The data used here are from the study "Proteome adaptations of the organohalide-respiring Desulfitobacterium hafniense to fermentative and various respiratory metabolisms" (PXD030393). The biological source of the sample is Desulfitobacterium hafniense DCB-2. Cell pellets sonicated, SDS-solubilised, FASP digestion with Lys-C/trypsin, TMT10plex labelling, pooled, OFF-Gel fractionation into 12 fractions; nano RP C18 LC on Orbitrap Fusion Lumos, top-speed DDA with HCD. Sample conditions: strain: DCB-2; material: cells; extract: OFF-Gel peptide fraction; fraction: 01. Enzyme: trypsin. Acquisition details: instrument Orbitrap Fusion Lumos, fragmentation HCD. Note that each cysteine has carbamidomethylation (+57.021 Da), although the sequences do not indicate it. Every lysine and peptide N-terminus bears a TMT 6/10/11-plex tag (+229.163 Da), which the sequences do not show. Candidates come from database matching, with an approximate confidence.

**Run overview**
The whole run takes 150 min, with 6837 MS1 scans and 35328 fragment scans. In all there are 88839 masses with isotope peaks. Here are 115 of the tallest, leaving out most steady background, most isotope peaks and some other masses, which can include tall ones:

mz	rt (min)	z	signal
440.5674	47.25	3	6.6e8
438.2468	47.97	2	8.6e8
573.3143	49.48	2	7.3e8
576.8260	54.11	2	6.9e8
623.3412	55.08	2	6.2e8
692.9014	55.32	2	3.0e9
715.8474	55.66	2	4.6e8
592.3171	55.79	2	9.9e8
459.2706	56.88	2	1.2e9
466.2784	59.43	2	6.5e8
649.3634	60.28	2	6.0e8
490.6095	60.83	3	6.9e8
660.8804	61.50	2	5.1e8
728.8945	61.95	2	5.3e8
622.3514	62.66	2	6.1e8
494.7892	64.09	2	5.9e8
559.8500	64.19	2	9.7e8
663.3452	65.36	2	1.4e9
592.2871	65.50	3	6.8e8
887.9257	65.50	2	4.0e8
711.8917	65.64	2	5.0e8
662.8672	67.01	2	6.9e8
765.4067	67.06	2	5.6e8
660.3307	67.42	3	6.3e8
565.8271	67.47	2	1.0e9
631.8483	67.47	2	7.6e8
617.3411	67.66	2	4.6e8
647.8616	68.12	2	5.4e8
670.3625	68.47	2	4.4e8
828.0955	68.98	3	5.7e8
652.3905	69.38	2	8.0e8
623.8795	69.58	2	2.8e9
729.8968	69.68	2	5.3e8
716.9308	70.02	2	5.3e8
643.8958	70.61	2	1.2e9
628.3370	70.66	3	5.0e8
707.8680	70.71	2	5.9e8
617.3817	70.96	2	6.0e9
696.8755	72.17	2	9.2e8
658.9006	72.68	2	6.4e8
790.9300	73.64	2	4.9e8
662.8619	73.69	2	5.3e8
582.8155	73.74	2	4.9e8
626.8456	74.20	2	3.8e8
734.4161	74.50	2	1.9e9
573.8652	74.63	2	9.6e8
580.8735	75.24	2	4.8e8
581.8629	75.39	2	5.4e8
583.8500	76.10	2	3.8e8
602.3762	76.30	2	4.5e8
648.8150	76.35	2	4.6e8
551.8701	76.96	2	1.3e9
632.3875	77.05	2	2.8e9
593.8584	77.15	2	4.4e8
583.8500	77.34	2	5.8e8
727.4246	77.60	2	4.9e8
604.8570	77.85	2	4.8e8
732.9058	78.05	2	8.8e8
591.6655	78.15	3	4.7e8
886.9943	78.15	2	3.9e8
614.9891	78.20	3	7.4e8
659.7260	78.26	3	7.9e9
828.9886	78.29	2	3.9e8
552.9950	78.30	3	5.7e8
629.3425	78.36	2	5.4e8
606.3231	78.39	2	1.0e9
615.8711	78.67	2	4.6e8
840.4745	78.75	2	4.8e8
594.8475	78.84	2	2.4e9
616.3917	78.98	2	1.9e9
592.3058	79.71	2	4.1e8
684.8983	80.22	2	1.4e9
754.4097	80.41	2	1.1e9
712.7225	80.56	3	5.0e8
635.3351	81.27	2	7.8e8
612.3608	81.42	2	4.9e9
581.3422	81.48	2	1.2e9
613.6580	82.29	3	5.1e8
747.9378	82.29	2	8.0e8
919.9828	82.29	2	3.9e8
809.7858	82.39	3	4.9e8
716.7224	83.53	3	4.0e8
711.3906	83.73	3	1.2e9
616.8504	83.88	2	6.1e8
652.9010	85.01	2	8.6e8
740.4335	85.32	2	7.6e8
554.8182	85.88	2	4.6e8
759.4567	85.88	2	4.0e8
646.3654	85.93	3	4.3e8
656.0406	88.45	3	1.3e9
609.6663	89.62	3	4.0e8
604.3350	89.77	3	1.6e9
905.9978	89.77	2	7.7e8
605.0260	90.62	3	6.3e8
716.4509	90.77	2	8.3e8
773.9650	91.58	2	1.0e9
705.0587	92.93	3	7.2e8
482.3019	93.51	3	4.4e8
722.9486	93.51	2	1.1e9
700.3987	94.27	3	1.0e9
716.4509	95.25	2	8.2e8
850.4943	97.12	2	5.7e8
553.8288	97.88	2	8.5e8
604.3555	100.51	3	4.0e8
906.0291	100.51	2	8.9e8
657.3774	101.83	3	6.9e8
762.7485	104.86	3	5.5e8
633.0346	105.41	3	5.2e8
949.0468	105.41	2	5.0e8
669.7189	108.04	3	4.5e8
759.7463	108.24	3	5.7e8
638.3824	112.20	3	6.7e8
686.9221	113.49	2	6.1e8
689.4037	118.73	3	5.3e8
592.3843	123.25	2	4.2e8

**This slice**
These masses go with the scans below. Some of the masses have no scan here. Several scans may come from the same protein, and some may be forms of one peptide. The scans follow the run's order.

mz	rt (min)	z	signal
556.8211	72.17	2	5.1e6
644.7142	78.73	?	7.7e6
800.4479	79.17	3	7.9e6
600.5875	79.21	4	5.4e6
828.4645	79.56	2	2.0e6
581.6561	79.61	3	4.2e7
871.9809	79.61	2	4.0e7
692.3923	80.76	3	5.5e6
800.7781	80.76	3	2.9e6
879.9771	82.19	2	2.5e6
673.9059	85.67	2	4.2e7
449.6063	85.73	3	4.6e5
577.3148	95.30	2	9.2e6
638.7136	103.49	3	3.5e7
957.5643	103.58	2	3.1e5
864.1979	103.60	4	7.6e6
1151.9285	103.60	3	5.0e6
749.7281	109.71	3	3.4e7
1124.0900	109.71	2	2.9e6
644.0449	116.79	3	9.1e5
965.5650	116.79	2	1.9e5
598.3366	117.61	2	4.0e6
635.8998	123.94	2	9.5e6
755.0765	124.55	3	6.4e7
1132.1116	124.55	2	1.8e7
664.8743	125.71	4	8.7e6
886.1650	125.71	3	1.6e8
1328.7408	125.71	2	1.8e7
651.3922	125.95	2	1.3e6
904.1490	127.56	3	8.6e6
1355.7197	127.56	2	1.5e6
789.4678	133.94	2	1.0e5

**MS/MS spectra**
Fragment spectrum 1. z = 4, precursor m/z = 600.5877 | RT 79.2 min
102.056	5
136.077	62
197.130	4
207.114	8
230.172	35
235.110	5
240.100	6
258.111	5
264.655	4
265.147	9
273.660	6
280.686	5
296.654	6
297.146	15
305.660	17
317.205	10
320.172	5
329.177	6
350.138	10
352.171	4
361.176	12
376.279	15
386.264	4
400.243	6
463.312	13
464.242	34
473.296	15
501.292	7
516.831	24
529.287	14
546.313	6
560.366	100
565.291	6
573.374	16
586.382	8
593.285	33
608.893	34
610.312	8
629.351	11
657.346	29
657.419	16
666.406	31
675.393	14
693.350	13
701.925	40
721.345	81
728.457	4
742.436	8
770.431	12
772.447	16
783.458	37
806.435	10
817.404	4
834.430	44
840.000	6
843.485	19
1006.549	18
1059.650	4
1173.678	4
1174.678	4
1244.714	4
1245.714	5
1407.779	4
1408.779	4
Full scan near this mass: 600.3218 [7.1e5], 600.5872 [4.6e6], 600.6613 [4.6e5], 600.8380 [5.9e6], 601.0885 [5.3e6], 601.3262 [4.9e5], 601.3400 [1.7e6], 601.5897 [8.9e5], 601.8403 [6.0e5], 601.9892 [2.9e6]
Peptide call: SM(+15.99)EQIYADAIKDPSK (99%)
Source protein: CO-methylating acetyl-CoA synthase (Dhaf_2797, B8FXA2)
Assignments: y1 = 376.279; y2 = 463.312; y3 = 560.366; y3++ = 280.686; y4 = 675.393; y5++ = 516.831; y6++ = 573.374; y7++ = 608.893; y8++ = 666.406; y9++ = 701.925; y10++ = 783.458; y11++ = 840.000; b1 = 317.205; b2 = 464.242; b3 = 593.285; b4 = 721.345; b5 = 834.430; b2-CH4SO = 400.243; b3-CH4SO = 529.287; b4-CH4SO = 657.346; b5-CH4SO = 770.431; b5-NH3 = 817.404; a3 = 565.291; a4 = 693.350; a5 = 806.435; int. YA-CO = 207.114; int. YA = 235.110; int. EQ-H2O = 240.100; int. EQ = 258.111; int. YAD = 350.138; int. KD = 473.296; int. IKD = 586.382; int. DAIK = 657.419; imm E = 102.056; imm Y = 136.077; whole tag = 230.172

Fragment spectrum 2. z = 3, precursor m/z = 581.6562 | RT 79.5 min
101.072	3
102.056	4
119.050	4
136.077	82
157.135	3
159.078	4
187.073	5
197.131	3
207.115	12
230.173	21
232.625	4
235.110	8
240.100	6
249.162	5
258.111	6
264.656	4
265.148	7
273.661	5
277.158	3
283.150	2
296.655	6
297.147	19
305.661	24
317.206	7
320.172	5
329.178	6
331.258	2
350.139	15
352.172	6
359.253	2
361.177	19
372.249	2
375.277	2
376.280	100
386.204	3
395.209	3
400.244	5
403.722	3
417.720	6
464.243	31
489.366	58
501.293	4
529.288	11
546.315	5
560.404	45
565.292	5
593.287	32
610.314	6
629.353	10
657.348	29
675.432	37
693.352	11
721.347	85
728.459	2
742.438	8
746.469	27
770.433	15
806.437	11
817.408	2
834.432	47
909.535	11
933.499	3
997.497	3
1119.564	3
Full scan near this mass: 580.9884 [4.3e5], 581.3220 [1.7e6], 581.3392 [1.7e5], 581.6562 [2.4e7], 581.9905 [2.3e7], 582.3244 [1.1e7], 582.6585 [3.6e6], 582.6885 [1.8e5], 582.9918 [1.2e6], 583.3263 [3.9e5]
Against scan 1, the neutral mass is about 656.37 Da lighter. The peaks in common include that scan's b1, b2, b3, b4, b5 and y1.
Peptide call: SM(+15.99)EQIYADAIK (99%)
Source protein: CO-methylating acetyl-CoA synthase (Dhaf_2797, B8FXA2)
Assignments: y1 = 376.280; y2 = 489.366; y3 = 560.404; y4 = 675.432; y5 = 746.469; y6 = 909.535; b1 = 317.206; b2 = 464.243; b3 = 593.287; b4 = 721.347; b5 = 834.432; b6 = 997.497; y1-NH3 = 359.253; y5-H2O = 728.459; b2-CH4SO = 400.244; b3-CH4SO = 529.288; b4-CH4SO = 657.348; b5-CH4SO = 770.433; b5-NH3 = 817.408; b6-CH4SO = 933.499; b8-CH4SO = 1119.564; a3 = 565.292; a4 = 693.352; a5 = 806.437; int. AD-CO = 159.078; int. AD = 187.073; int. YA-CO = 207.115; int. YA = 235.110; int. EQ-H2O = 240.100; int. IY-CO = 249.162; int. EQ = 258.111; int. IY = 277.158; int. YAD = 350.139; imm Q = 101.072; imm E = 102.056; imm Y = 136.077; whole tag = 230.173

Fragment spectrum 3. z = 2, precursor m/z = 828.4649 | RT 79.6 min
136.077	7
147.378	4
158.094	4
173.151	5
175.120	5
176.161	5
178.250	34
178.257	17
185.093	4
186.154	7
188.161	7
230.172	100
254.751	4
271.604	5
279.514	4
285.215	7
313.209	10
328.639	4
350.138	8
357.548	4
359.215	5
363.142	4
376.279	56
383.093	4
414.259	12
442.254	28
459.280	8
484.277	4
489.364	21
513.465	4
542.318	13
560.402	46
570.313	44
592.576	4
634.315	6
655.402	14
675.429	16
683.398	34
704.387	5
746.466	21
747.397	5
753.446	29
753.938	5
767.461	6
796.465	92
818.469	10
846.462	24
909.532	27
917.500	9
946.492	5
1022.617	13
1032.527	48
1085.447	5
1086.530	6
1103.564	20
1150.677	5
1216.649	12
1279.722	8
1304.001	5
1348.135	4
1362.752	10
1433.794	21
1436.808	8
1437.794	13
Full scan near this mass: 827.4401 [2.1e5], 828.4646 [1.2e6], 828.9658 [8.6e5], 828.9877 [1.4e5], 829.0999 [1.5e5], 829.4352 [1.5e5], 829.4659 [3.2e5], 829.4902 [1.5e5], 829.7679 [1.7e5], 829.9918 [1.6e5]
Compared with scan 2, this peptide measures about 87.03 Da lighter. Shared peaks include that scan's y1, y2, y3, y4, y5 and y6. Shifted by that mass: scan 2's b4 to 634.315 (b3 here), b5 to 747.397 (b4 here).
Peptide call: M(+15.99)EQIYADAIK (99%)
Source protein: CO-methylating acetyl-CoA synthase (Dhaf_2797, B8FXA2)
Assignments: y1 = 376.279; y2 = 489.364; y3 = 560.402; y4 = 675.429; y5 = 746.466; y6 = 909.532; y7 = 1022.617; y8 = 1150.677; y9 = 1279.722; b3 = 634.315; b4 = 747.397; b2-CH4SO = 442.254; b3-CH4SO = 570.313; b4-CH4SO = 683.398; b5-CH4SO = 846.462; b6-CH4SO = 917.500; b7-CH4SO = 1032.527; b8-CH4SO = 1103.564; b9-CH4SO = 1216.649; p-CH4SO++ = 796.465; int. YAD = 350.138; imm Y = 136.077; whole tag = 230.172

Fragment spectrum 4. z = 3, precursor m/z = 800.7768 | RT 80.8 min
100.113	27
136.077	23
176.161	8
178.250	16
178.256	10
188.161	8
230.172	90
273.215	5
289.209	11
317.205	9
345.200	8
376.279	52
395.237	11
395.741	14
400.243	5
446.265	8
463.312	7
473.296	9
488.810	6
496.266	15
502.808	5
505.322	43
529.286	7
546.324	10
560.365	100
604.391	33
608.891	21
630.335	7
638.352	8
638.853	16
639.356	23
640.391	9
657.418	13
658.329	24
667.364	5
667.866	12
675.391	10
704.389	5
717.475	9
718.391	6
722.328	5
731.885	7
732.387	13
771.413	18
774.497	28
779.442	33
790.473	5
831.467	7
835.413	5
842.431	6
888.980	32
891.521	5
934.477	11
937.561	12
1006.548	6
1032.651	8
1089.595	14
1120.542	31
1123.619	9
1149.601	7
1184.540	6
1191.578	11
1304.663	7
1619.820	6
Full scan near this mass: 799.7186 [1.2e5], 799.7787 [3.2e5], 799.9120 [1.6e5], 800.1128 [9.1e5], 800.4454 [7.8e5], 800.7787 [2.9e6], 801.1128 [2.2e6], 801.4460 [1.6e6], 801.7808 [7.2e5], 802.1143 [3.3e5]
Compared with scan 1, this peptide measures about 0.99 Da heavier. The peaks in common include scan 1's b1, y1, y2, y3, y4 and y7++. Shifted by that mass: that scan's b4 to 722.328, b5 to 835.413.
Peptide call: SM(+15.99)EQ(+0.98)IYADAIKDPSK (98%)
Source protein: CO-methylating acetyl-CoA synthase (Dhaf_2797, B8FXA2)
Assignments: y1 = 376.279; y2 = 463.312; y3 = 560.365; y4 = 675.391; y5 = 1032.651; y7++ = 608.891; b1 = 317.205; b4 = 722.328; b5 = 835.413; b8 = 1184.540; b2-CH4SO = 400.243; b3-CH4SO = 529.286; b4-CH4SO = 658.329; b5-CH4SO = 771.413; b6-CH4SO = 934.477; b8-CH4SO = 1120.542; b9-CH4SO = 1191.578; b10-CH4SO = 1304.663; a1 = 289.209; p-CH4SO+++ = 779.442; int. DAIK = 657.418; imm Y = 136.077; whole tag = 230.172

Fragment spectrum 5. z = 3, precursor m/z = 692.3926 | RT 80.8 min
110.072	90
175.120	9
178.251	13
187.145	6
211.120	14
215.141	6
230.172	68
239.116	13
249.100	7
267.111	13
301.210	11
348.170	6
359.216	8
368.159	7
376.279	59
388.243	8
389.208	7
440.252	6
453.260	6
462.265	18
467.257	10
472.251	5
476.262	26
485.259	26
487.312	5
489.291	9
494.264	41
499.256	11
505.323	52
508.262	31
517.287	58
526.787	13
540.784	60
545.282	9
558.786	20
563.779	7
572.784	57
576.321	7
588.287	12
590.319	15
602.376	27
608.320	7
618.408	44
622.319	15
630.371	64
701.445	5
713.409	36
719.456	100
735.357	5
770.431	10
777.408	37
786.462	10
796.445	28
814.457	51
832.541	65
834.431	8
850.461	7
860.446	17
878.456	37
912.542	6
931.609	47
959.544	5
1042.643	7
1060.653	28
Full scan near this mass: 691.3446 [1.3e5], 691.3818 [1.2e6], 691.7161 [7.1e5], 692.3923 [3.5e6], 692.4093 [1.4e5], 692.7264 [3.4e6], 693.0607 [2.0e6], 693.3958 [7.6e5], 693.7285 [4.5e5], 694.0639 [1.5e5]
Peptide call: ASEIM(+15.99)THEVITLEK (99%)
Source protein: Putative signal transduction protein with CBS domains (Dhaf_1032, B8FZL8)
Assignments: y1 = 376.279; y2 = 505.323; y3 = 618.408; y4 = 719.456; y5 = 832.541; y6 = 931.609; y7 = 1060.653; b1 = 301.210; b2 = 388.243; b3 = 517.287; b4 = 630.371; b5 = 777.408; b6 = 878.456; b7++ = 508.262; b8++ = 572.784; b9++ = 622.319; y2-H2O = 487.312; y4-H2O = 701.445; y7-H2O = 1042.643; b5-CH4SO = 713.409; b6-CH4SO = 814.457; b6-H2O = 860.446; b7-H2O++ = 499.256; b8-H2O++ = 563.779; a3 = 489.291; a4 = 602.376; a6 = 850.461; int. IT-CO = 187.145; int. TH-CO = 211.120; int. IT = 215.141; int. TH = 239.116; int. HE-H2O = 249.100; int. HE = 267.111; int. THE = 368.159; imm H = 110.072; whole tag = 230.172

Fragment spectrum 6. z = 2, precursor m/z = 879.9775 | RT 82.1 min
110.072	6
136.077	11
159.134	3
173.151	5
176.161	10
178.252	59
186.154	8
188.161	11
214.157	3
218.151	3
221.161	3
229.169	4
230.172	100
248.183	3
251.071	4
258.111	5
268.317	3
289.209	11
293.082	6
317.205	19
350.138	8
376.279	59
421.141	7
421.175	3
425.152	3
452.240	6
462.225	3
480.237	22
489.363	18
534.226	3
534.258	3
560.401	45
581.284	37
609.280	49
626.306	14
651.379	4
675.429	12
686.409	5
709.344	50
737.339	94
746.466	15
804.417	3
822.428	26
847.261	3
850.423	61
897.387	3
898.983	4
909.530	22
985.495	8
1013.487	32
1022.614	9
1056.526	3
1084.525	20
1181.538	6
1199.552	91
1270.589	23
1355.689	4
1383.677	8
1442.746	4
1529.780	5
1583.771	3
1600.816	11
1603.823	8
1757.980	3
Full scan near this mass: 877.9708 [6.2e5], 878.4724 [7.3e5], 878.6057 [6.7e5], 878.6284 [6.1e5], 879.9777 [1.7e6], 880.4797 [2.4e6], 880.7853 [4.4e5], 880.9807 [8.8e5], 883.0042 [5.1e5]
Compared with scan 2, this peptide measures about 15.99 Da heavier. The peaks in common include scan 2's b1, y1, y2, y3, y4, y5 and y6. Shifted by that mass: that scan's b2 to 480.237, b3 to 609.280, b4 to 737.339, b5 to 850.423, b6 to 1013.487.
Peptide call: SM(+31.99)EQIYADAIK (90%)
Source protein: CO-methylating acetyl-CoA synthase (Dhaf_2797, B8FXA2)
Assignments: y1 = 376.279; y2 = 489.363; y3 = 560.401; y4 = 675.429; y5 = 746.466; y6 = 909.530; y7 = 1022.614; y10 = 1442.746; b1 = 317.205; b2 = 480.237; b3 = 609.280; b4 = 737.339; b5 = 850.423; b6 = 1013.487; b7 = 1084.525; b8 = 1199.552; b9 = 1270.589; b10 = 1383.677; b2-H2O = 462.225; b8-H2O = 1181.538; a1 = 289.209; a2 = 452.240; a3 = 581.284; a4 = 709.344; a5 = 822.428; a6 = 985.495; a7 = 1056.526; a10 = 1355.689; int. EQ = 258.111; int. M(+31.99)E = 293.082; int. YAD = 350.138; int. M(+31.99)EQ = 421.141; int. YADA = 421.175; int. M(+31.99)EQI = 534.226; int. EQIY = 534.258; imm Y = 136.077; whole tag = 230.172

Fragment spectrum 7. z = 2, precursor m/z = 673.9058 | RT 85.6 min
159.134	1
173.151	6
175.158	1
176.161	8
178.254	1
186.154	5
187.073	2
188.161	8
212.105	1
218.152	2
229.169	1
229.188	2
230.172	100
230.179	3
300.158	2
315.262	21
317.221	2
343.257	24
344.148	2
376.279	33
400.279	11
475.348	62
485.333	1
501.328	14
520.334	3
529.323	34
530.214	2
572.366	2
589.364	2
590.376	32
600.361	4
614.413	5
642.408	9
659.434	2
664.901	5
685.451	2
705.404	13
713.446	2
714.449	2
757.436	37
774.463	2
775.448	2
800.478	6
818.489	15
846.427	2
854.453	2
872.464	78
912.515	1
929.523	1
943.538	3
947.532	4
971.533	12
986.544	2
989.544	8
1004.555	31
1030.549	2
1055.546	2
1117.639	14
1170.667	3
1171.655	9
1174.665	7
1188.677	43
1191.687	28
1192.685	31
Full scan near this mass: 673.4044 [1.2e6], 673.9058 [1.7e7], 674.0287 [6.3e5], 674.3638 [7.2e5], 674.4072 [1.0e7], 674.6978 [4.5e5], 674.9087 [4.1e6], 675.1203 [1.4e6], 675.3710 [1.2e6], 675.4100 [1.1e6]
Peptide call: LGELDDVK (99%)
Source protein: CO-methylating acetyl-CoA synthase (Dhaf_2797, B8FXA2)
Assignments: y1 = 376.279; y2 = 475.348; y3 = 590.376; y4 = 705.404; y5 = 818.489; y6 = 947.532; y7 = 1004.555; b1 = 343.257; b2 = 400.279; b3 = 529.323; b4 = 642.408; b5 = 757.436; b6 = 872.464; b7 = 971.533; y3-H2O = 572.366; y5-H2O = 800.478; y6-H2O = 929.523; y7-H2O = 986.544; b6-H2O = 854.453; a1 = 315.262; a3 = 501.328; a4 = 614.413; a7 = 943.538; p-H2O++ = 664.901; int. GE = 187.073; int. GEL = 300.158; int. LDD = 344.148; whole tag = 230.172

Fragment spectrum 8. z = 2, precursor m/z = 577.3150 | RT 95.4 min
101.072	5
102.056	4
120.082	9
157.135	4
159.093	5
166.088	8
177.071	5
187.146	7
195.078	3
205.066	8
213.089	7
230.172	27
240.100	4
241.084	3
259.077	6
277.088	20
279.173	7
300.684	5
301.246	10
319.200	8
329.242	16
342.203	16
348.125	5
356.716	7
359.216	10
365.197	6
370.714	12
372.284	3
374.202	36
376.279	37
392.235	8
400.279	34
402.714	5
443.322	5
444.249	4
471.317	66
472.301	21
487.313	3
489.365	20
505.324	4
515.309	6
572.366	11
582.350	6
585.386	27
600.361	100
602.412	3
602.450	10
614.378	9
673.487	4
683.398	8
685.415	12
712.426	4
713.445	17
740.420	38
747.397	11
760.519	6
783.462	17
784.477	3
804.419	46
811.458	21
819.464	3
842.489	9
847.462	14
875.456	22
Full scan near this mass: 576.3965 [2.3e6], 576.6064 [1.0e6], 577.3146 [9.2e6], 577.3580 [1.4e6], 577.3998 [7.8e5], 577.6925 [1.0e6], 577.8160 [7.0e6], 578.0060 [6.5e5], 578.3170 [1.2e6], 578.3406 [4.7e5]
Peptide call: VAAEM(+15.99)GAIF (99%)
Source protein: CO-methylating acetyl-CoA synthase (Dhaf_2797, B8FXA2)
Assignments: y1 = 166.088; y2 = 279.173; b1 = 329.242; b2 = 400.279; b3 = 471.317; b4 = 600.361; b5 = 747.397; b6 = 804.419; b7 = 875.456; b4-H2O = 582.350; b5-CH4SO = 683.398; b6-CH4SO = 740.420; b7-CH4SO = 811.458; a1 = 301.246; a2 = 372.284; a3 = 443.322; a4 = 572.366; a7 = 847.462; int. AEM(+15.99) = 348.125; imm E = 102.056; imm F = 120.082; whole tag = 230.172

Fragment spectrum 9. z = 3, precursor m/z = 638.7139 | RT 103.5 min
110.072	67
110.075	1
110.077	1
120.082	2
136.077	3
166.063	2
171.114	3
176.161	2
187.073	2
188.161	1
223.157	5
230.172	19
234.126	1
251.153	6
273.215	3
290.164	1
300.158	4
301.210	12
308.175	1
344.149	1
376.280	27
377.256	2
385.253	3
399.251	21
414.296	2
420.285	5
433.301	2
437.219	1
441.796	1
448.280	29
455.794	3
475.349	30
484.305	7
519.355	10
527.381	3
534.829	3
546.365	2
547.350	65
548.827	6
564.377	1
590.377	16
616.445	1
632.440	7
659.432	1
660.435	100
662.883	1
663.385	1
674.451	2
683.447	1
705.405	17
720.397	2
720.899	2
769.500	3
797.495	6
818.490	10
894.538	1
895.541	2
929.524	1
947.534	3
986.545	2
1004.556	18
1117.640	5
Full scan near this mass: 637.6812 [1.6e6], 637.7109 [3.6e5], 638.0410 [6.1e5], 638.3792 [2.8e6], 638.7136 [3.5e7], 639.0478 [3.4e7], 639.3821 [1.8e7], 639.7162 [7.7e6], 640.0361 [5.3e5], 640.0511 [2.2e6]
Compared with scan 7, this peptide measures about 567.32 Da heavier. The peaks in common include scan 7's y1, y2, y3, y4, y5, y6 and y7.
Peptide call: AFVLHLGELDDVK (99%)
Source protein: CO-methylating acetyl-CoA synthase (Dhaf_2797, B8FXA2)
Assignments: y1 = 376.280; y2 = 475.349; y3 = 590.377; y4 = 705.405; y5 = 818.490; y6 = 947.534; y7 = 1004.556; y8 = 1117.640; b1 = 301.210; b2 = 448.280; b3 = 547.350; b4 = 660.435; b5 = 797.495; b5++ = 399.251; b6++ = 455.794; b7++ = 484.305; b8++ = 548.827; b10++ = 662.883; b11++ = 720.397; y6-H2O = 929.524; y7-H2O = 986.545; a1 = 273.215; a2 = 420.285; a3 = 519.355; a4 = 632.440; a5 = 769.500; int. LG = 171.114; int. GE = 187.073; int. LH-CO = 223.157; int. LH = 251.153; int. LGE = 300.158; int. HLG = 308.175; int. LDD = 344.149; int. HLGE = 437.219; imm H = 110.072; imm F = 120.082; whole tag = 230.172; b10++ M+1 = 663.385; b11++ M+1 = 720.899

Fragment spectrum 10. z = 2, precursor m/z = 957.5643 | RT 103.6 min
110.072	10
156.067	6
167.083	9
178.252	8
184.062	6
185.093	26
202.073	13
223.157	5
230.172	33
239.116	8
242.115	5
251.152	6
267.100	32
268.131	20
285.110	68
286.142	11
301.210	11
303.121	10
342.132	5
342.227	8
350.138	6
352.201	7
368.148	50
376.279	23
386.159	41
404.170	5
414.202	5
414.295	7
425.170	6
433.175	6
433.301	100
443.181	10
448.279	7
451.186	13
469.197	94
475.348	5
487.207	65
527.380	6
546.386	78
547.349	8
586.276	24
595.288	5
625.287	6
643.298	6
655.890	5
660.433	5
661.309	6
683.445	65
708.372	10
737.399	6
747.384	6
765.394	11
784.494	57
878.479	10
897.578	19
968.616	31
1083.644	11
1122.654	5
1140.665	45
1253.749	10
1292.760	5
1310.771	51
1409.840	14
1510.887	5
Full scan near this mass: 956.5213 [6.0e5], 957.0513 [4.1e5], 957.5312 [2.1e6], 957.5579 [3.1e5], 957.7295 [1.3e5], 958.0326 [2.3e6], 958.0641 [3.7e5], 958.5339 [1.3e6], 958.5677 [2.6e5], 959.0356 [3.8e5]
The same neutral mass as scan 9, at another charge and at about the same time. Shared peaks include scan 9's b1, b2, b3, b4, y1 and y2.
Peptide call: AFVLHLGELDDVK (90%)
Source protein: CO-methylating acetyl-CoA synthase (Dhaf_2797, B8FXA2)
Assignments: y1 = 376.279; y2 = 475.348; b1 = 301.210; b2 = 448.279; b3 = 547.349; b4 = 660.433; imm H = 110.072; whole tag = 230.172

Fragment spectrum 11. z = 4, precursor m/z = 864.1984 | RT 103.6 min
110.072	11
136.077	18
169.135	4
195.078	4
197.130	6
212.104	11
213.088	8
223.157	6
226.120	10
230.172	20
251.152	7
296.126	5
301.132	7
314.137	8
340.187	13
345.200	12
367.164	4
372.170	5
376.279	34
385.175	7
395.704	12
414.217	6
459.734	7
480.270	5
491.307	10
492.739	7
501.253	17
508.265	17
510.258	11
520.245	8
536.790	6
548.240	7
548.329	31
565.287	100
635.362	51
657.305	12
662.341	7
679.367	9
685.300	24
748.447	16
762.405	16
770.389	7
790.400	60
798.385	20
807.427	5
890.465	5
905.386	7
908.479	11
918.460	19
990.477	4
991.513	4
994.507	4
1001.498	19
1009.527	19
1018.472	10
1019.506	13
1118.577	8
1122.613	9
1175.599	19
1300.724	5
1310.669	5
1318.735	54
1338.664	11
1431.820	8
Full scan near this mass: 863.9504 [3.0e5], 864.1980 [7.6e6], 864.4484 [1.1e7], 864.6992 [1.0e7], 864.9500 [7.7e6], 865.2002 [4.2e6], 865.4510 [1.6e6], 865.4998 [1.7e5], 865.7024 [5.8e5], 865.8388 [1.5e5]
Peptide call: DYGPQQTVGYPDTAYHLPVITCLSGDK (99%)
Source protein: CO-methylating acetyl-CoA synthase (Dhaf_2797, B8FXA2)
Assignments: y1 = 376.279; y2 = 491.307; y3 = 548.329; y4 = 635.362; y5 = 748.447; y6 = 908.479; y7 = 1009.527; y8 = 1122.613; y10 = 1318.735; y11 = 1431.820; b1 = 345.200; b2 = 508.265; b3 = 565.287; b4 = 662.341; b5 = 790.400; b6 = 918.460; b7 = 1019.506; b8 = 1118.577; b9 = 1175.599; b10 = 1338.664; y6-H2O = 890.465; y7-H2O = 991.513; y10-H2O = 1300.724; b7-H2O = 1001.498; a2 = 480.270; a5 = 762.405; a10 = 1310.669; int. PV-CO = 169.135; int. PV = 197.130; int. PD = 213.088; int. HL-CO = 223.157; int. PQ = 226.120; int. HL = 251.152; int. PDT-H2O = 296.126; int. YH = 301.132; int. PDT = 314.137; int. AYH = 372.170; int. PDTA = 385.175; int. YHL = 414.217; int. PDTAY = 548.240; int. PDTAYH = 685.300; imm H = 110.072; imm Y = 136.077; whole tag = 230.172

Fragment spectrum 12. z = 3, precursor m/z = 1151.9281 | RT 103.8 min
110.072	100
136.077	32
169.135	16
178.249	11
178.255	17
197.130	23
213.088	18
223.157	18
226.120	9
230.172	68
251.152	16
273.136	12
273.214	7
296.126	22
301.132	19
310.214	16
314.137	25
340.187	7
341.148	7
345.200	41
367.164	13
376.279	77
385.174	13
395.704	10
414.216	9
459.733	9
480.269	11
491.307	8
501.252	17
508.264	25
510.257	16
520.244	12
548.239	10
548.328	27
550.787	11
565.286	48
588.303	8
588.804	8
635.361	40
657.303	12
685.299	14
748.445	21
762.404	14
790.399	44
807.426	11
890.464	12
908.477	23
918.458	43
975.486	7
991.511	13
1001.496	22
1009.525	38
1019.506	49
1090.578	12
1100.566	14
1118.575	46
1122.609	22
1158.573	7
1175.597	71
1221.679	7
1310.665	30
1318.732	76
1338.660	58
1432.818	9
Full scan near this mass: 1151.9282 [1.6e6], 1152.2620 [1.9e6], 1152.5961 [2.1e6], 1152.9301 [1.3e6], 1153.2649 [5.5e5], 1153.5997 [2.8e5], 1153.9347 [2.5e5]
Same neutral mass as scan 11, in a different charge state and at about the same time. Shared peaks include that scan's y2, y3, y4, y5, y6, y7, y8 and y10.
Peptide call: DYGPQQTVGYPDTAYHLPVITCLSGDK (99%)
Source protein: CO-methylating acetyl-CoA synthase (Dhaf_2797, B8FXA2)
Assignments: y1 = 376.279; y2 = 491.307; y3 = 548.328; y4 = 635.361; y5 = 748.445; y6 = 908.477; y7 = 1009.525; y8 = 1122.609; y9 = 1221.679; y10 = 1318.732; b1 = 345.200; b2 = 508.264; b3 = 565.286; b5 = 790.399; b6 = 918.458; b7 = 1019.506; b8 = 1118.575; b9 = 1175.597; b10 = 1338.660; y6-H2O = 890.464; y7-H2O = 991.511; b7-H2O = 1001.496; b8-H2O = 1100.566; b9-NH3 = 1158.573; a2 = 480.269; a5 = 762.404; a8 = 1090.578; a10 = 1310.665; int. PV-CO = 169.135; int. PV = 197.130; int. PD = 213.088; int. HL-CO = 223.157; int. PQ = 226.120; int. HL = 251.152; int. YH-CO = 273.136; int. PDT-H2O = 296.126; int. YH = 301.132; int. LPV = 310.214; int. PDT = 314.137; int. PDTA = 385.174; int. YHL = 414.216; int. PDTAY = 548.239; int. PDTAYH = 685.299; imm H = 110.072; imm Y = 136.077; whole tag = 230.172

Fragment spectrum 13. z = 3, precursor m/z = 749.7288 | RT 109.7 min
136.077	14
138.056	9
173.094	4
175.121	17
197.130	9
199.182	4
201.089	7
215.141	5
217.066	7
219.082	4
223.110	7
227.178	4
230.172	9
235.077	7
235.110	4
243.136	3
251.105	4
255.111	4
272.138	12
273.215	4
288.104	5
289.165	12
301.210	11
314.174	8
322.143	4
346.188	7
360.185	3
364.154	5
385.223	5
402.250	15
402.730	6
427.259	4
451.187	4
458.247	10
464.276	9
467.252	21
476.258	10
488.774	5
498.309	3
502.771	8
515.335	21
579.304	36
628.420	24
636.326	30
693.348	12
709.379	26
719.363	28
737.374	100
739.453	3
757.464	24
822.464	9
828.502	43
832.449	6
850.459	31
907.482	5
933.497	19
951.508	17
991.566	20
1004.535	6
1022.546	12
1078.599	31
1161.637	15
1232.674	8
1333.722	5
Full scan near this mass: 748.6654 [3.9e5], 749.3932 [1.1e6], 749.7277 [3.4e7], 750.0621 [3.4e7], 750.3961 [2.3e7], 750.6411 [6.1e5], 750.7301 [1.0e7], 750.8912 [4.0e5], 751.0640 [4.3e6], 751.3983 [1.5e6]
Peptide call: AYDGTITAM(+15.99)SYAEILLNR (99%)
Source protein: CO-methylating acetyl-CoA synthase (Dhaf_2797, B8FXA2)
Assignments: y1 = 175.121; y2 = 289.165; y3 = 402.250; y4 = 515.335; y5 = 628.420; y6 = 757.464; y7 = 828.502; y8 = 991.566; y9 = 1078.599; b1 = 301.210; b2 = 464.276; b3 = 579.304; b4 = 636.326; b5 = 737.374; b6 = 850.459; b7 = 951.508; b8 = 1022.546; y2-NH3 = 272.138; y3-NH3 = 385.223; y4-NH3 = 498.309; y6-H2O = 739.453; y10-CH4SO = 1161.637; y11-CH4SO = 1232.674; y12-CH4SO = 1333.722; b5-H2O = 719.363; b6-H2O = 832.449; b7-H2O = 933.497; b8-H2O = 1004.535; a1 = 273.215; a5 = 709.379; a6 = 822.464; int. TA = 173.094; int. TI-H2O = 197.130; int. IL-CO = 199.182; int. AE = 201.089; int. TI = 215.141; int. M(+15.99)S-H2O = 217.066; int. AM(+15.99) = 219.082; int. SY-CO = 223.110; int. IL = 227.178; int. M(+15.99)S = 235.077; int. YA = 235.110; int. EI = 243.136; int. SY = 251.105; int. AEI = 314.174; int. SYA = 322.143; int. YAE = 364.154; int. AEIL = 427.259; int. SYAE = 451.187; imm Y = 136.077; whole tag = 230.172

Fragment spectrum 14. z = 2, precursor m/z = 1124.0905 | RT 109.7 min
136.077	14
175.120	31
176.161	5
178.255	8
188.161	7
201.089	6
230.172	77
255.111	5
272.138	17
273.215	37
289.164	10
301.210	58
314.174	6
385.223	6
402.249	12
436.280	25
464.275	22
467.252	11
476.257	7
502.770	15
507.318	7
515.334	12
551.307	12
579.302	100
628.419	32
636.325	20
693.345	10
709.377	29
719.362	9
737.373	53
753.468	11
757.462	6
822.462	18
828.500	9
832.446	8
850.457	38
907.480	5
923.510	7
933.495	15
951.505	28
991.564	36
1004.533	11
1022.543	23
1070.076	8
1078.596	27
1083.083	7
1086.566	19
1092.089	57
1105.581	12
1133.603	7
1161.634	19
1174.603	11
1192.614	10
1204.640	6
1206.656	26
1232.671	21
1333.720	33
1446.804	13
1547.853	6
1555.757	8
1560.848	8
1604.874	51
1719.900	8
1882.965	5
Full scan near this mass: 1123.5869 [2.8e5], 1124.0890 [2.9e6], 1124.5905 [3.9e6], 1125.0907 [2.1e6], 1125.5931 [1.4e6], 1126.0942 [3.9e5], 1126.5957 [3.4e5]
Same neutral mass as scan 13, in a different charge state and at about the same time. Recurring here: scan 13's y2, y3, y4, y5, y6, y7, y8 and y9.
Peptide call: AYDGTITAM(+15.99)SYAEILLNR (99%)
Source protein: CO-methylating acetyl-CoA synthase (Dhaf_2797, B8FXA2)
Assignments: y1 = 175.120; y2 = 289.164; y3 = 402.249; y4 = 515.334; y5 = 628.419; y6 = 757.462; y7 = 828.500; y8 = 991.564; y9 = 1078.596; b1 = 301.210; b2 = 464.275; b3 = 579.302; b4 = 636.325; b5 = 737.373; b6 = 850.457; b7 = 951.505; b8 = 1022.543; y2-NH3 = 272.138; y3-NH3 = 385.223; y10-CH4SO = 1161.634; y11-CH4SO = 1232.671; y12-CH4SO = 1333.720; y13-CH4SO = 1446.804; y14-CH4SO = 1547.853; y15-CH4SO = 1604.874; y16-CH4SO = 1719.900; y17-CH4SO = 1882.965; b5-H2O = 719.362; b6-H2O = 832.446; b7-H2O = 933.495; b8-H2O = 1004.533; b9-CH4SO = 1105.581; b10-CH4SO = 1192.614; b13-CH4SO = 1555.757; a1 = 273.215; a2 = 436.280; a3 = 551.307; a5 = 709.377; a6 = 822.462; a7 = 923.510; p-CH4SO++ = 1092.089; int. AE = 201.089; int. AEI = 314.174; imm Y = 136.077; whole tag = 230.172

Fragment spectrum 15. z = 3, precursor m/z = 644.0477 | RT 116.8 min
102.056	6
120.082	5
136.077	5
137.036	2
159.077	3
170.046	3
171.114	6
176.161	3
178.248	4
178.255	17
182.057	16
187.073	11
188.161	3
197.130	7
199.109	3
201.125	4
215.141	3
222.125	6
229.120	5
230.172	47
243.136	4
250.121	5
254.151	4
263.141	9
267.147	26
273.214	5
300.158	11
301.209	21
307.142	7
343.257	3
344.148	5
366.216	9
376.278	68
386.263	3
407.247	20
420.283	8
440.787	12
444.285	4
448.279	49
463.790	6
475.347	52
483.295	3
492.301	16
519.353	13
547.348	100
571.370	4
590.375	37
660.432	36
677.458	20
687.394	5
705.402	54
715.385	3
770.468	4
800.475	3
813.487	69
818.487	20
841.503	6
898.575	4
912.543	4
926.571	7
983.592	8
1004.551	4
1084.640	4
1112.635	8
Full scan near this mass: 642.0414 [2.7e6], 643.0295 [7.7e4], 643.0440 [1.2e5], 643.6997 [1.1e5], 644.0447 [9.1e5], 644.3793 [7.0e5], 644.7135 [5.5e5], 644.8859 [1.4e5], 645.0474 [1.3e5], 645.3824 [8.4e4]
Against scan 9, this peptide measures about 16.00 Da heavier. The peaks in common include that scan's b3, b4, y1, y2, y3, y4, y5 and y7. Moved by the same mass, divided by the ion's charge: that scan's b5 to 813.487, b5++ to 407.247, b6++ to 463.790, b7++ to 492.301.
Peptide call: AFVLH(+15.99)LGELDDVK (90%)
Source protein: CO-methylating acetyl-CoA synthase (Dhaf_2797, B8FXA2)
Assignments: y1 = 376.278; y2 = 475.347; y3 = 590.375; y4 = 705.402; y5 = 818.487; y7 = 1004.551; b1 = 301.209; b2 = 448.279; b3 = 547.348; b4 = 660.432; b5 = 813.487; b5++ = 407.247; b6 = 926.571; b6++ = 463.790; b7 = 983.592; b7++ = 492.301; b8 = 1112.635; y4-H2O = 687.394; y5-H2O = 800.475; b7-H2O++ = 483.295; a1 = 273.214; a2 = 420.283; a3 = 519.353; a6 = 898.575; a8 = 1084.640; int. GE-CO = 159.077; int. LG = 171.114; int. GE = 187.073; int. LD-CO = 201.125; int. EL-CO = 215.141; int. LD = 229.120; int. EL = 243.136; int. LH(+15.99) = 267.147; int. LGE = 300.158; int. LDD = 344.148; int. VLH(+15.99) = 366.216; imm E = 102.056; imm F = 120.082; whole tag = 230.172

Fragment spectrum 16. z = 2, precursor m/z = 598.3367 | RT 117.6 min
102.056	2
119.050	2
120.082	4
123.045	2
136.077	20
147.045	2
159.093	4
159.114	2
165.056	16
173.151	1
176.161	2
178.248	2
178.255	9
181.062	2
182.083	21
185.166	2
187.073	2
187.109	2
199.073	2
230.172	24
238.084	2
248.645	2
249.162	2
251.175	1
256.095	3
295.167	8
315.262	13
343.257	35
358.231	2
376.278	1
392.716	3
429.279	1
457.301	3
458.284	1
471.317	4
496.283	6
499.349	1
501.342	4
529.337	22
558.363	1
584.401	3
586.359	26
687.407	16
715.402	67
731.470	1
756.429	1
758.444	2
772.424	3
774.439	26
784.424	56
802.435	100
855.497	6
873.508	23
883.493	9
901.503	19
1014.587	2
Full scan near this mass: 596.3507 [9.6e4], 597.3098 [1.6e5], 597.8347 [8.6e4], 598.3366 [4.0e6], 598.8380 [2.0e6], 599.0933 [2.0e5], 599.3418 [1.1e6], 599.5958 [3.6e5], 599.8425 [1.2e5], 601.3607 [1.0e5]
Peptide call: LWGESVLY (99%)
Source protein: CO-methylating acetyl-CoA synthase (Dhaf_2797, B8FXA2)
Assignments: y1 = 182.083; y2 = 295.167; b1 = 343.257; b2 = 529.337; b3 = 586.359; b4 = 715.402; b5 = 802.435; b6 = 901.503; b7 = 1014.587; b5-H2O = 784.424; b6-H2O = 883.493; a1 = 315.262; a2 = 501.342; a3 = 558.363; a4 = 687.407; a5 = 774.439; a6 = 873.508; int. SV-CO = 159.114; int. GE = 187.073; int. SV = 187.109; imm E = 102.056; imm Y = 136.077; imm W = 159.093; whole tag = 230.172

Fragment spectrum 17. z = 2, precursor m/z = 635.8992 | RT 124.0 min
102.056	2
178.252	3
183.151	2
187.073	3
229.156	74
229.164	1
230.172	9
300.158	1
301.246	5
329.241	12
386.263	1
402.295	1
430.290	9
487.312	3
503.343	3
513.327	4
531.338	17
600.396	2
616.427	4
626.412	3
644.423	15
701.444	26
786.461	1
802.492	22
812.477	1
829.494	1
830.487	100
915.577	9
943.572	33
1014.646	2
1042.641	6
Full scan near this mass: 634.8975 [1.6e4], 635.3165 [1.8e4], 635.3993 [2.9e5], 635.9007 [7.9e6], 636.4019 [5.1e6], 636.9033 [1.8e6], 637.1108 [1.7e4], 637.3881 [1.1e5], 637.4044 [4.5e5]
Peptide call: VTTLGELVPL (99%)
Source protein: CO-methylating acetyl-CoA synthase (Dhaf_2797, B8FXA2)
Assignments: y2 = 229.156; b1 = 329.241; b2 = 430.290; b3 = 531.338; b4 = 644.423; b5 = 701.444; b6 = 830.487; b7 = 943.572; b8 = 1042.641; b3-H2O = 513.327; b4-H2O = 626.412; b6-H2O = 812.477; a1 = 301.246; a2 = 402.295; a3 = 503.343; a4 = 616.427; a6 = 802.492; a7 = 915.577; a8 = 1014.646; int. GE = 187.073; int. LGE = 300.158; imm E = 102.056; whole tag = 230.172

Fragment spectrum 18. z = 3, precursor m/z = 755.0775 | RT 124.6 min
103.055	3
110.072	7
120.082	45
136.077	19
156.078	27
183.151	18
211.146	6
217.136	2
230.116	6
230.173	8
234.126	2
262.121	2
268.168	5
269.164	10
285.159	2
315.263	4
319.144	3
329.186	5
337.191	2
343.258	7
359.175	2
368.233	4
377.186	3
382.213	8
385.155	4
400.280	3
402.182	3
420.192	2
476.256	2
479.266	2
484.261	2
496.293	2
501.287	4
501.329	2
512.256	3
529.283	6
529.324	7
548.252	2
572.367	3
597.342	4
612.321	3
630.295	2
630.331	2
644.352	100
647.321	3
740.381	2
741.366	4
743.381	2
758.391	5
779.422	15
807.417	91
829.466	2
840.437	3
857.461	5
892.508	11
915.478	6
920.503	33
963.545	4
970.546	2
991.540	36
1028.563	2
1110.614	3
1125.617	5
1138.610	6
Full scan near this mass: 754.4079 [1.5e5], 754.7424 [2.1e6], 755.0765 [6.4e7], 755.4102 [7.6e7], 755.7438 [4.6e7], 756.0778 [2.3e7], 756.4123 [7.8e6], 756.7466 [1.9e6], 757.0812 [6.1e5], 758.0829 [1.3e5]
Peptide call: IGEDYIAFPLGNFTQVIH (99%)
Source protein: CO-methylating acetyl-CoA synthase (Dhaf_2797, B8FXA2)
Assignments: y1 = 156.078; y2 = 269.164; y3 = 368.233; y4 = 496.293; y5 = 597.342; y8 = 915.478; y9 = 1028.563; y10 = 1125.617; b1 = 343.258; b2 = 400.280; b3 = 529.324; b4 = 644.352; b5 = 807.417; b6 = 920.503; b7 = 991.540; b8 = 1138.610; y4-NH3 = 479.266; a1 = 315.263; a3 = 501.329; a5 = 779.422; a6 = 892.508; a7 = 963.545; a8 = 1110.614; int. PL-CO = 183.151; int. PL = 211.146; int. TQ = 230.116; int. NF-CO = 234.126; int. NF = 262.121; int. PLG = 268.168; int. LGN = 285.159; int. GNF = 319.144; int. TQV = 329.186; int. FTQ-H2O = 359.175; int. FTQ = 377.186; int. PLGN = 382.213; int. GNFT = 420.192; int. FTQV = 476.256; int. PLGNF = 529.283; int. PLGNFT = 630.331; imm H = 110.072; imm F = 120.082; imm Y = 136.077; whole tag = 230.173

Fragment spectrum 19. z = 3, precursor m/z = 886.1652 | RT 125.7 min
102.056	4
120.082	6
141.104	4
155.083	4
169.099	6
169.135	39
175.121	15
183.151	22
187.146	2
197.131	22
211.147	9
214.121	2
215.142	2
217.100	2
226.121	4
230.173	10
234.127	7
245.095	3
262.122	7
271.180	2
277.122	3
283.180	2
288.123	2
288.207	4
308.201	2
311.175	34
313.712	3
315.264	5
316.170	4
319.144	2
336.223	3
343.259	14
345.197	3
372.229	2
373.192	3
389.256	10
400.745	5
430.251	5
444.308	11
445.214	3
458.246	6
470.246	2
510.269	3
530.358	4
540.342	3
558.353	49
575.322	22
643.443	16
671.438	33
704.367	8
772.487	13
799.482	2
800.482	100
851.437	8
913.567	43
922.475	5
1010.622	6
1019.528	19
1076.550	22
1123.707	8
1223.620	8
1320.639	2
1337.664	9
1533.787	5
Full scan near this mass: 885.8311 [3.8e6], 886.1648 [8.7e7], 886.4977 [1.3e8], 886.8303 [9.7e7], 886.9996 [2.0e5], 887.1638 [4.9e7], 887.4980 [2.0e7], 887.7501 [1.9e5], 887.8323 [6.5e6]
Peptide call: LTNIEIPIPVNFGPAFEGETIR (99%)
Source protein: CO-methylating acetyl-CoA synthase (Dhaf_2797, B8FXA2)
Assignments: y1 = 175.121; y2 = 288.207; y3 = 389.256; y5 = 575.322; y6 = 704.367; y7 = 851.437; y8 = 922.475; y9 = 1019.528; y9++ = 510.269; y10 = 1076.550; y11 = 1223.620; y12 = 1337.664; y14 = 1533.787; b1 = 343.259; b2 = 444.308; b3 = 558.353; b4 = 671.438; b5 = 800.482; b6 = 913.567; b7 = 1010.622; b8 = 1123.707; y2-NH3 = 271.180; y3-NH3 = 372.229; y12-NH3 = 1320.639; b3-H2O = 540.342; a1 = 315.264; a3 = 530.358; a4 = 643.443; a5 = 772.487; int. PA-CO = 141.104; int. GP = 155.083; int. PA = 169.099; int. PV-CO = 169.135; int. IP-CO = 183.151; int. TI-CO = 187.146; int. PV = 197.131; int. IP = 211.147; int. VN = 214.121; int. TI = 215.142; int. GPA = 226.121; int. NF-CO = 234.127; int. NF = 262.122; int. FE = 277.122; int. GET = 288.123; int. PIP = 308.201; int. PVN = 311.175; int. PAF = 316.170; int. NFG = 319.144; int. FGPA = 373.192; int. PAFE = 445.214; int. PVNF = 458.246; imm E = 102.056; imm F = 120.082; whole tag = 230.173

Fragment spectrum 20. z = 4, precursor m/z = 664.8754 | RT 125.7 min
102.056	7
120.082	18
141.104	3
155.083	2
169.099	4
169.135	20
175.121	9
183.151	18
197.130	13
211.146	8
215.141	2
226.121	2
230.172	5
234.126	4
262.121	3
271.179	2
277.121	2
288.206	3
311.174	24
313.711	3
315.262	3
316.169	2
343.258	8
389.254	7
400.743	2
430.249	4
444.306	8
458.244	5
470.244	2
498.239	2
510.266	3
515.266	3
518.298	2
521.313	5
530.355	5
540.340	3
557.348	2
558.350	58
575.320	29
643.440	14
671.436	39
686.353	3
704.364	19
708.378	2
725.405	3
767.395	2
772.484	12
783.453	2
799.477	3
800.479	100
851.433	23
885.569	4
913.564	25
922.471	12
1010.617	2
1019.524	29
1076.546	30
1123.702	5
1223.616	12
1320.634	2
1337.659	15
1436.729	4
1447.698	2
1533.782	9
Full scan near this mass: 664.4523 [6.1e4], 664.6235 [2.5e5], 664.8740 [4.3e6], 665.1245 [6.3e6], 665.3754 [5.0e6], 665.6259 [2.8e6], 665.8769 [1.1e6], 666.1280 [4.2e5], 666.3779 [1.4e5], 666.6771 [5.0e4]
Same neutral mass as scan 19, at another charge and at about the same time. Shared peaks include that scan's y7, y8, y9, y9++, y10, y11, y12 and y14.
Peptide call: LTNIEIPIPVNFGPAFEGETIR (99%)
Source protein: CO-methylating acetyl-CoA synthase (Dhaf_2797, B8FXA2)
Assignments: y1 = 175.121; y2 = 288.206; y3 = 389.254; y4 = 518.298; y5 = 575.320; y6 = 704.364; y7 = 851.433; y8 = 922.471; y9 = 1019.524; y9++ = 510.266; y10 = 1076.546; y11 = 1223.616; y12 = 1337.659; y13 = 1436.729; y14 = 1533.782; y14++ = 767.395; b1 = 343.258; b2 = 444.306; b3 = 558.350; b4 = 671.436; b5 = 800.479; b6 = 913.564; b7 = 1010.617; b8 = 1123.702; y2-NH3 = 271.179; y6-H2O = 686.353; y12-NH3 = 1320.634; b3-H2O = 540.340; b5-NH3 = 783.453; a1 = 315.262; a3 = 530.355; a4 = 643.440; a5 = 772.484; a6 = 885.569; int. PA-CO = 141.104; int. GP = 155.083; int. PA = 169.099; int. PV-CO = 169.135; int. IP-CO = 183.151; int. PV = 197.130; int. IP = 211.146; int. TI = 215.141; int. GPA = 226.121; int. NF-CO = 234.126; int. NF = 262.121; int. FE = 277.121; int. PVN = 311.174; int. PAF = 316.169; int. PVNF = 458.244; int. PVNFG = 515.266; int. PIPVN = 521.313; imm E = 102.056; imm F = 120.082; whole tag = 230.172

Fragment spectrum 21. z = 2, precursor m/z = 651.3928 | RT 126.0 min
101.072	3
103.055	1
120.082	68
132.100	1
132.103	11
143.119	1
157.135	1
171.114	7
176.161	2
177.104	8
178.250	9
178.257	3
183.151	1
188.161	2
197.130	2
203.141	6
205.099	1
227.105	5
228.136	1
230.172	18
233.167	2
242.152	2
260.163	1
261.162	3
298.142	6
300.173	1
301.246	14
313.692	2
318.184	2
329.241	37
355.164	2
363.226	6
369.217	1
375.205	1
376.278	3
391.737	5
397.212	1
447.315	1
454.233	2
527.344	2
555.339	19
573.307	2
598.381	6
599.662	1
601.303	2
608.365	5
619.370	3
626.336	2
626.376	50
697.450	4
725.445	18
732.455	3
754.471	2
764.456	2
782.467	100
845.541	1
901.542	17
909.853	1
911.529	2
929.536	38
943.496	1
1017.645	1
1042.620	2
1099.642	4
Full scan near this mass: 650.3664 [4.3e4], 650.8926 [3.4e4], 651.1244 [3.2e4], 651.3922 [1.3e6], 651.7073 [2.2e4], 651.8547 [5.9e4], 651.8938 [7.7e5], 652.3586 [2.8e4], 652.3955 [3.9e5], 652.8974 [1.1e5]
Peptide call: VPEAVGFLGAL (99%)
Source protein: Putative signal transduction protein with CBS domains (Dhaf_1032, B8FZL8)
Assignments: y1 = 132.103; y2 = 203.141; y3 = 260.163; b1 = 329.241; b3 = 555.339; b4 = 626.376; b5 = 725.445; b6 = 782.467; b7 = 929.536; b8 = 1042.620; b9 = 1099.642; y3-H2O = 242.152; b4-H2O = 608.365; b6-H2O = 764.456; b7-H2O = 911.529; a1 = 301.246; a3 = 527.344; a4 = 598.381; a5 = 697.450; a6 = 754.471; a7 = 901.542; int. AV-CO = 143.119; int. AV = 171.114; int. GF-CO = 177.104; int. GF = 205.099; int. PE = 227.105; int. AVG = 228.136; int. FL-CO = 233.167; int. FL = 261.162; int. PEA = 298.142; int. GFL = 318.184; int. AVGF = 375.205; int. PEAV = 397.212; int. PEAVG = 454.233; int. PEAVGF = 601.303; imm F = 120.082; whole tag = 230.172

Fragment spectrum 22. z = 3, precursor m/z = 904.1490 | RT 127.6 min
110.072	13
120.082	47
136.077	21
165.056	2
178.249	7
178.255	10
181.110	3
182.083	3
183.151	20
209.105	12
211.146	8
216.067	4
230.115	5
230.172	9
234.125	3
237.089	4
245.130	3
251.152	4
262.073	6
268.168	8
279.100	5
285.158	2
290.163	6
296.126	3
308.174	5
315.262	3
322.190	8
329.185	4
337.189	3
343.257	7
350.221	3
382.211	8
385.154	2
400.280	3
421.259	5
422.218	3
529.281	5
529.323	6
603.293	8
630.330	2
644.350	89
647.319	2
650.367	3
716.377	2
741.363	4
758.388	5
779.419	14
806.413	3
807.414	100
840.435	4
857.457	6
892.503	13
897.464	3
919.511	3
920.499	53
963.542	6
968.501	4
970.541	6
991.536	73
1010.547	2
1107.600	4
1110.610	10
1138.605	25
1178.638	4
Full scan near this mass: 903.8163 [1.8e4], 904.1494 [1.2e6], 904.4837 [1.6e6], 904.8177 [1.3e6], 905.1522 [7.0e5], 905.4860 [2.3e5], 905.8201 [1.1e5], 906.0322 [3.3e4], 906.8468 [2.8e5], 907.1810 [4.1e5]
Compared with scan 18, the neutral mass is about 447.21 Da heavier. Shared peaks include scan 18's b1, b2, b3, b4, b5, b6, b7 and b8. Shifted by that mass: that scan's y1 to 603.293 (y5 here), y2 to 716.377 (y6 here).
Peptide call: IGEDYIAFPLGNFTQVIHAVNY (99%)
Source protein: CO-methylating acetyl-CoA synthase (Dhaf_2797, B8FXA2)
Assignments: y1 = 182.083; y2 = 296.126; y5 = 603.293; y6 = 716.377; b1 = 343.257; b2 = 400.280; b3 = 529.323; b4 = 644.350; b5 = 807.414; b6 = 920.499; b7 = 991.536; b8 = 1138.605; y2-NH3 = 279.100; a1 = 315.262; a5 = 779.419; a6 = 892.503; a7 = 963.542; a8 = 1110.610; int. HA-CO = 181.110; int. PL-CO = 183.151; int. HA = 209.105; int. PL = 211.146; int. TQ = 230.115; int. FP = 245.130; int. IH = 251.152; int. PLG = 268.168; int. LGN = 285.158; int. HAV = 308.174; int. IHA = 322.190; int. TQV = 329.185; int. VIH = 350.221; int. PLGN = 382.211; int. VIHA = 421.259; int. HAVN = 422.218; int. PLGNF = 529.281; int. PLGNFT = 630.330; imm H = 110.072; imm F = 120.082; imm Y = 136.077; whole tag = 230.172

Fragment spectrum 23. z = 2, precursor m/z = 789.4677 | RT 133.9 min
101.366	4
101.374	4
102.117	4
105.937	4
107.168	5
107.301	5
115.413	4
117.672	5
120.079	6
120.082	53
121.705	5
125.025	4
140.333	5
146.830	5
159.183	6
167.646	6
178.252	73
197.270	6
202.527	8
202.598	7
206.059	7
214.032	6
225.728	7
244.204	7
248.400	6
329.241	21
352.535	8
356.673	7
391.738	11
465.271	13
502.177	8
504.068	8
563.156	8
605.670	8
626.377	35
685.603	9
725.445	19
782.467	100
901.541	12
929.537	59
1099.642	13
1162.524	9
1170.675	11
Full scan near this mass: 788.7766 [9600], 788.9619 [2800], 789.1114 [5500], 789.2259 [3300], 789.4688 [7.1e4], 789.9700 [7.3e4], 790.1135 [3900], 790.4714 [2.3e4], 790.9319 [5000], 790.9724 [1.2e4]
Compared with scan 21, this peptide measures about 276.15 Da heavier. The peaks in common include scan 21's b1, b4, b5, b6, b7 and b9.
Peptide call: VPEAVGFLGALIY (99%)
Source protein: Putative signal transduction protein with CBS domains (Dhaf_1032, B8FZL8)
Assignments: b1 = 329.241; b4 = 626.377; b5 = 725.445; b6 = 782.467; b7 = 929.537; b9 = 1099.642; b10 = 1170.675; a7 = 901.541; imm F = 120.082

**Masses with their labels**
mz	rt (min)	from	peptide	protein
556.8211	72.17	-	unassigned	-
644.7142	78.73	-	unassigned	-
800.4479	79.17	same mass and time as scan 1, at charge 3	SM(+15.99)EQIYADAIKDPSK	CO-methylating acetyl-CoA synthase (B8FXA2)
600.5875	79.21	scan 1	SM(+15.99)EQIYADAIKDPSK	CO-methylating acetyl-CoA synthase (B8FXA2)
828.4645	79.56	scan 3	M(+15.99)EQIYADAIK	CO-methylating acetyl-CoA synthase (B8FXA2)
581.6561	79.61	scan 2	SM(+15.99)EQIYADAIK	CO-methylating acetyl-CoA synthase (B8FXA2)
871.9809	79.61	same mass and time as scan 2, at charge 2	SM(+15.99)EQIYADAIK	CO-methylating acetyl-CoA synthase (B8FXA2)
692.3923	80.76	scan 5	ASEIM(+15.99)THEVITLEK	Putative signal transduction protein with CBS domains (B8FZL8)
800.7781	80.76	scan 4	SM(+15.99)EQ(+0.98)IYADAIKDPSK	CO-methylating acetyl-CoA synthase (B8FXA2)
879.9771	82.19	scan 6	SM(+31.99)EQIYADAIK	CO-methylating acetyl-CoA synthase (B8FXA2)
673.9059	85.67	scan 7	LGELDDVK	CO-methylating acetyl-CoA synthase (B8FXA2)
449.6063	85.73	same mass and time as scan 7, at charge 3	LGELDDVK	CO-methylating acetyl-CoA synthase (B8FXA2)
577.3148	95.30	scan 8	VAAEM(+15.99)GAIF	CO-methylating acetyl-CoA synthase (B8FXA2)
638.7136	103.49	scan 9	AFVLHLGELDDVK	CO-methylating acetyl-CoA synthase (B8FXA2)
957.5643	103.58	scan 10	AFVLHLGELDDVK	CO-methylating acetyl-CoA synthase (B8FXA2)
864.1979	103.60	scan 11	DYGPQQTVGYPDTAYHLPVITCLSGDK	CO-methylating acetyl-CoA synthase (B8FXA2)
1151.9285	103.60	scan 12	DYGPQQTVGYPDTAYHLPVITCLSGDK	CO-methylating acetyl-CoA synthase (B8FXA2)
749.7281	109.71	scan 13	AYDGTITAM(+15.99)SYAEILLNR	CO-methylating acetyl-CoA synthase (B8FXA2)
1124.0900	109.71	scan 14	AYDGTITAM(+15.99)SYAEILLNR	CO-methylating acetyl-CoA synthase (B8FXA2)
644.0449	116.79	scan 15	AFVLH(+15.99)LGELDDVK	CO-methylating acetyl-CoA synthase (B8FXA2)
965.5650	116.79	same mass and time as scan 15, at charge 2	AFVLH(+15.99)LGELDDVK	CO-methylating acetyl-CoA synthase (B8FXA2)
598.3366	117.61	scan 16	LWGESVLY	CO-methylating acetyl-CoA synthase (B8FXA2)
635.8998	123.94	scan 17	VTTLGELVPL	CO-methylating acetyl-CoA synthase (B8FXA2)
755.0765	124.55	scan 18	IGEDYIAFPLGNFTQVIH	CO-methylating acetyl-CoA synthase (B8FXA2)
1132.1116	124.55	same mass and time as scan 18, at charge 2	IGEDYIAFPLGNFTQVIH	CO-methylating acetyl-CoA synthase (B8FXA2)
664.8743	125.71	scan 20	LTNIEIPIPVNFGPAFEGETIR	CO-methylating acetyl-CoA synthase (B8FXA2)
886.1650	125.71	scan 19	LTNIEIPIPVNFGPAFEGETIR	CO-methylating acetyl-CoA synthase (B8FXA2)
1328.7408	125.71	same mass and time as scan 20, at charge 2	LTNIEIPIPVNFGPAFEGETIR	CO-methylating acetyl-CoA synthase (B8FXA2)
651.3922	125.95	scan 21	VPEAVGFLGAL	Putative signal transduction protein with CBS domains (B8FZL8)
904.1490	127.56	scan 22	IGEDYIAFPLGNFTQVIHAVNY	CO-methylating acetyl-CoA synthase (B8FXA2)
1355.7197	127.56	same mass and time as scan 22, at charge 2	IGEDYIAFPLGNFTQVIHAVNY	CO-methylating acetyl-CoA synthase (B8FXA2)
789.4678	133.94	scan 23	VPEAVGFLGALIY	Putative signal transduction protein with CBS domains (B8FZL8)

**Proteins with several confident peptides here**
- Scans 1, 2, 3, 4, 6, 7, 8, 9, 10, 11, 12, 13, 14, 15, 16, 17, 18, 19, 20 and 22: 13 peptides of CO-methylating acetyl-CoA synthase (Dhaf_2797, B8FXA2). These scans cover residues 2-16, 25-42, 46-82, 101-108, 197-218, 247-268 and 310-331 of its 726 residues.
- Scans 5, 21 and 23: 3 peptides of Putative signal transduction protein with CBS domains (Dhaf_1032, B8FZL8). These scans cover residues 62-74 and 93-106 of its 149 residues.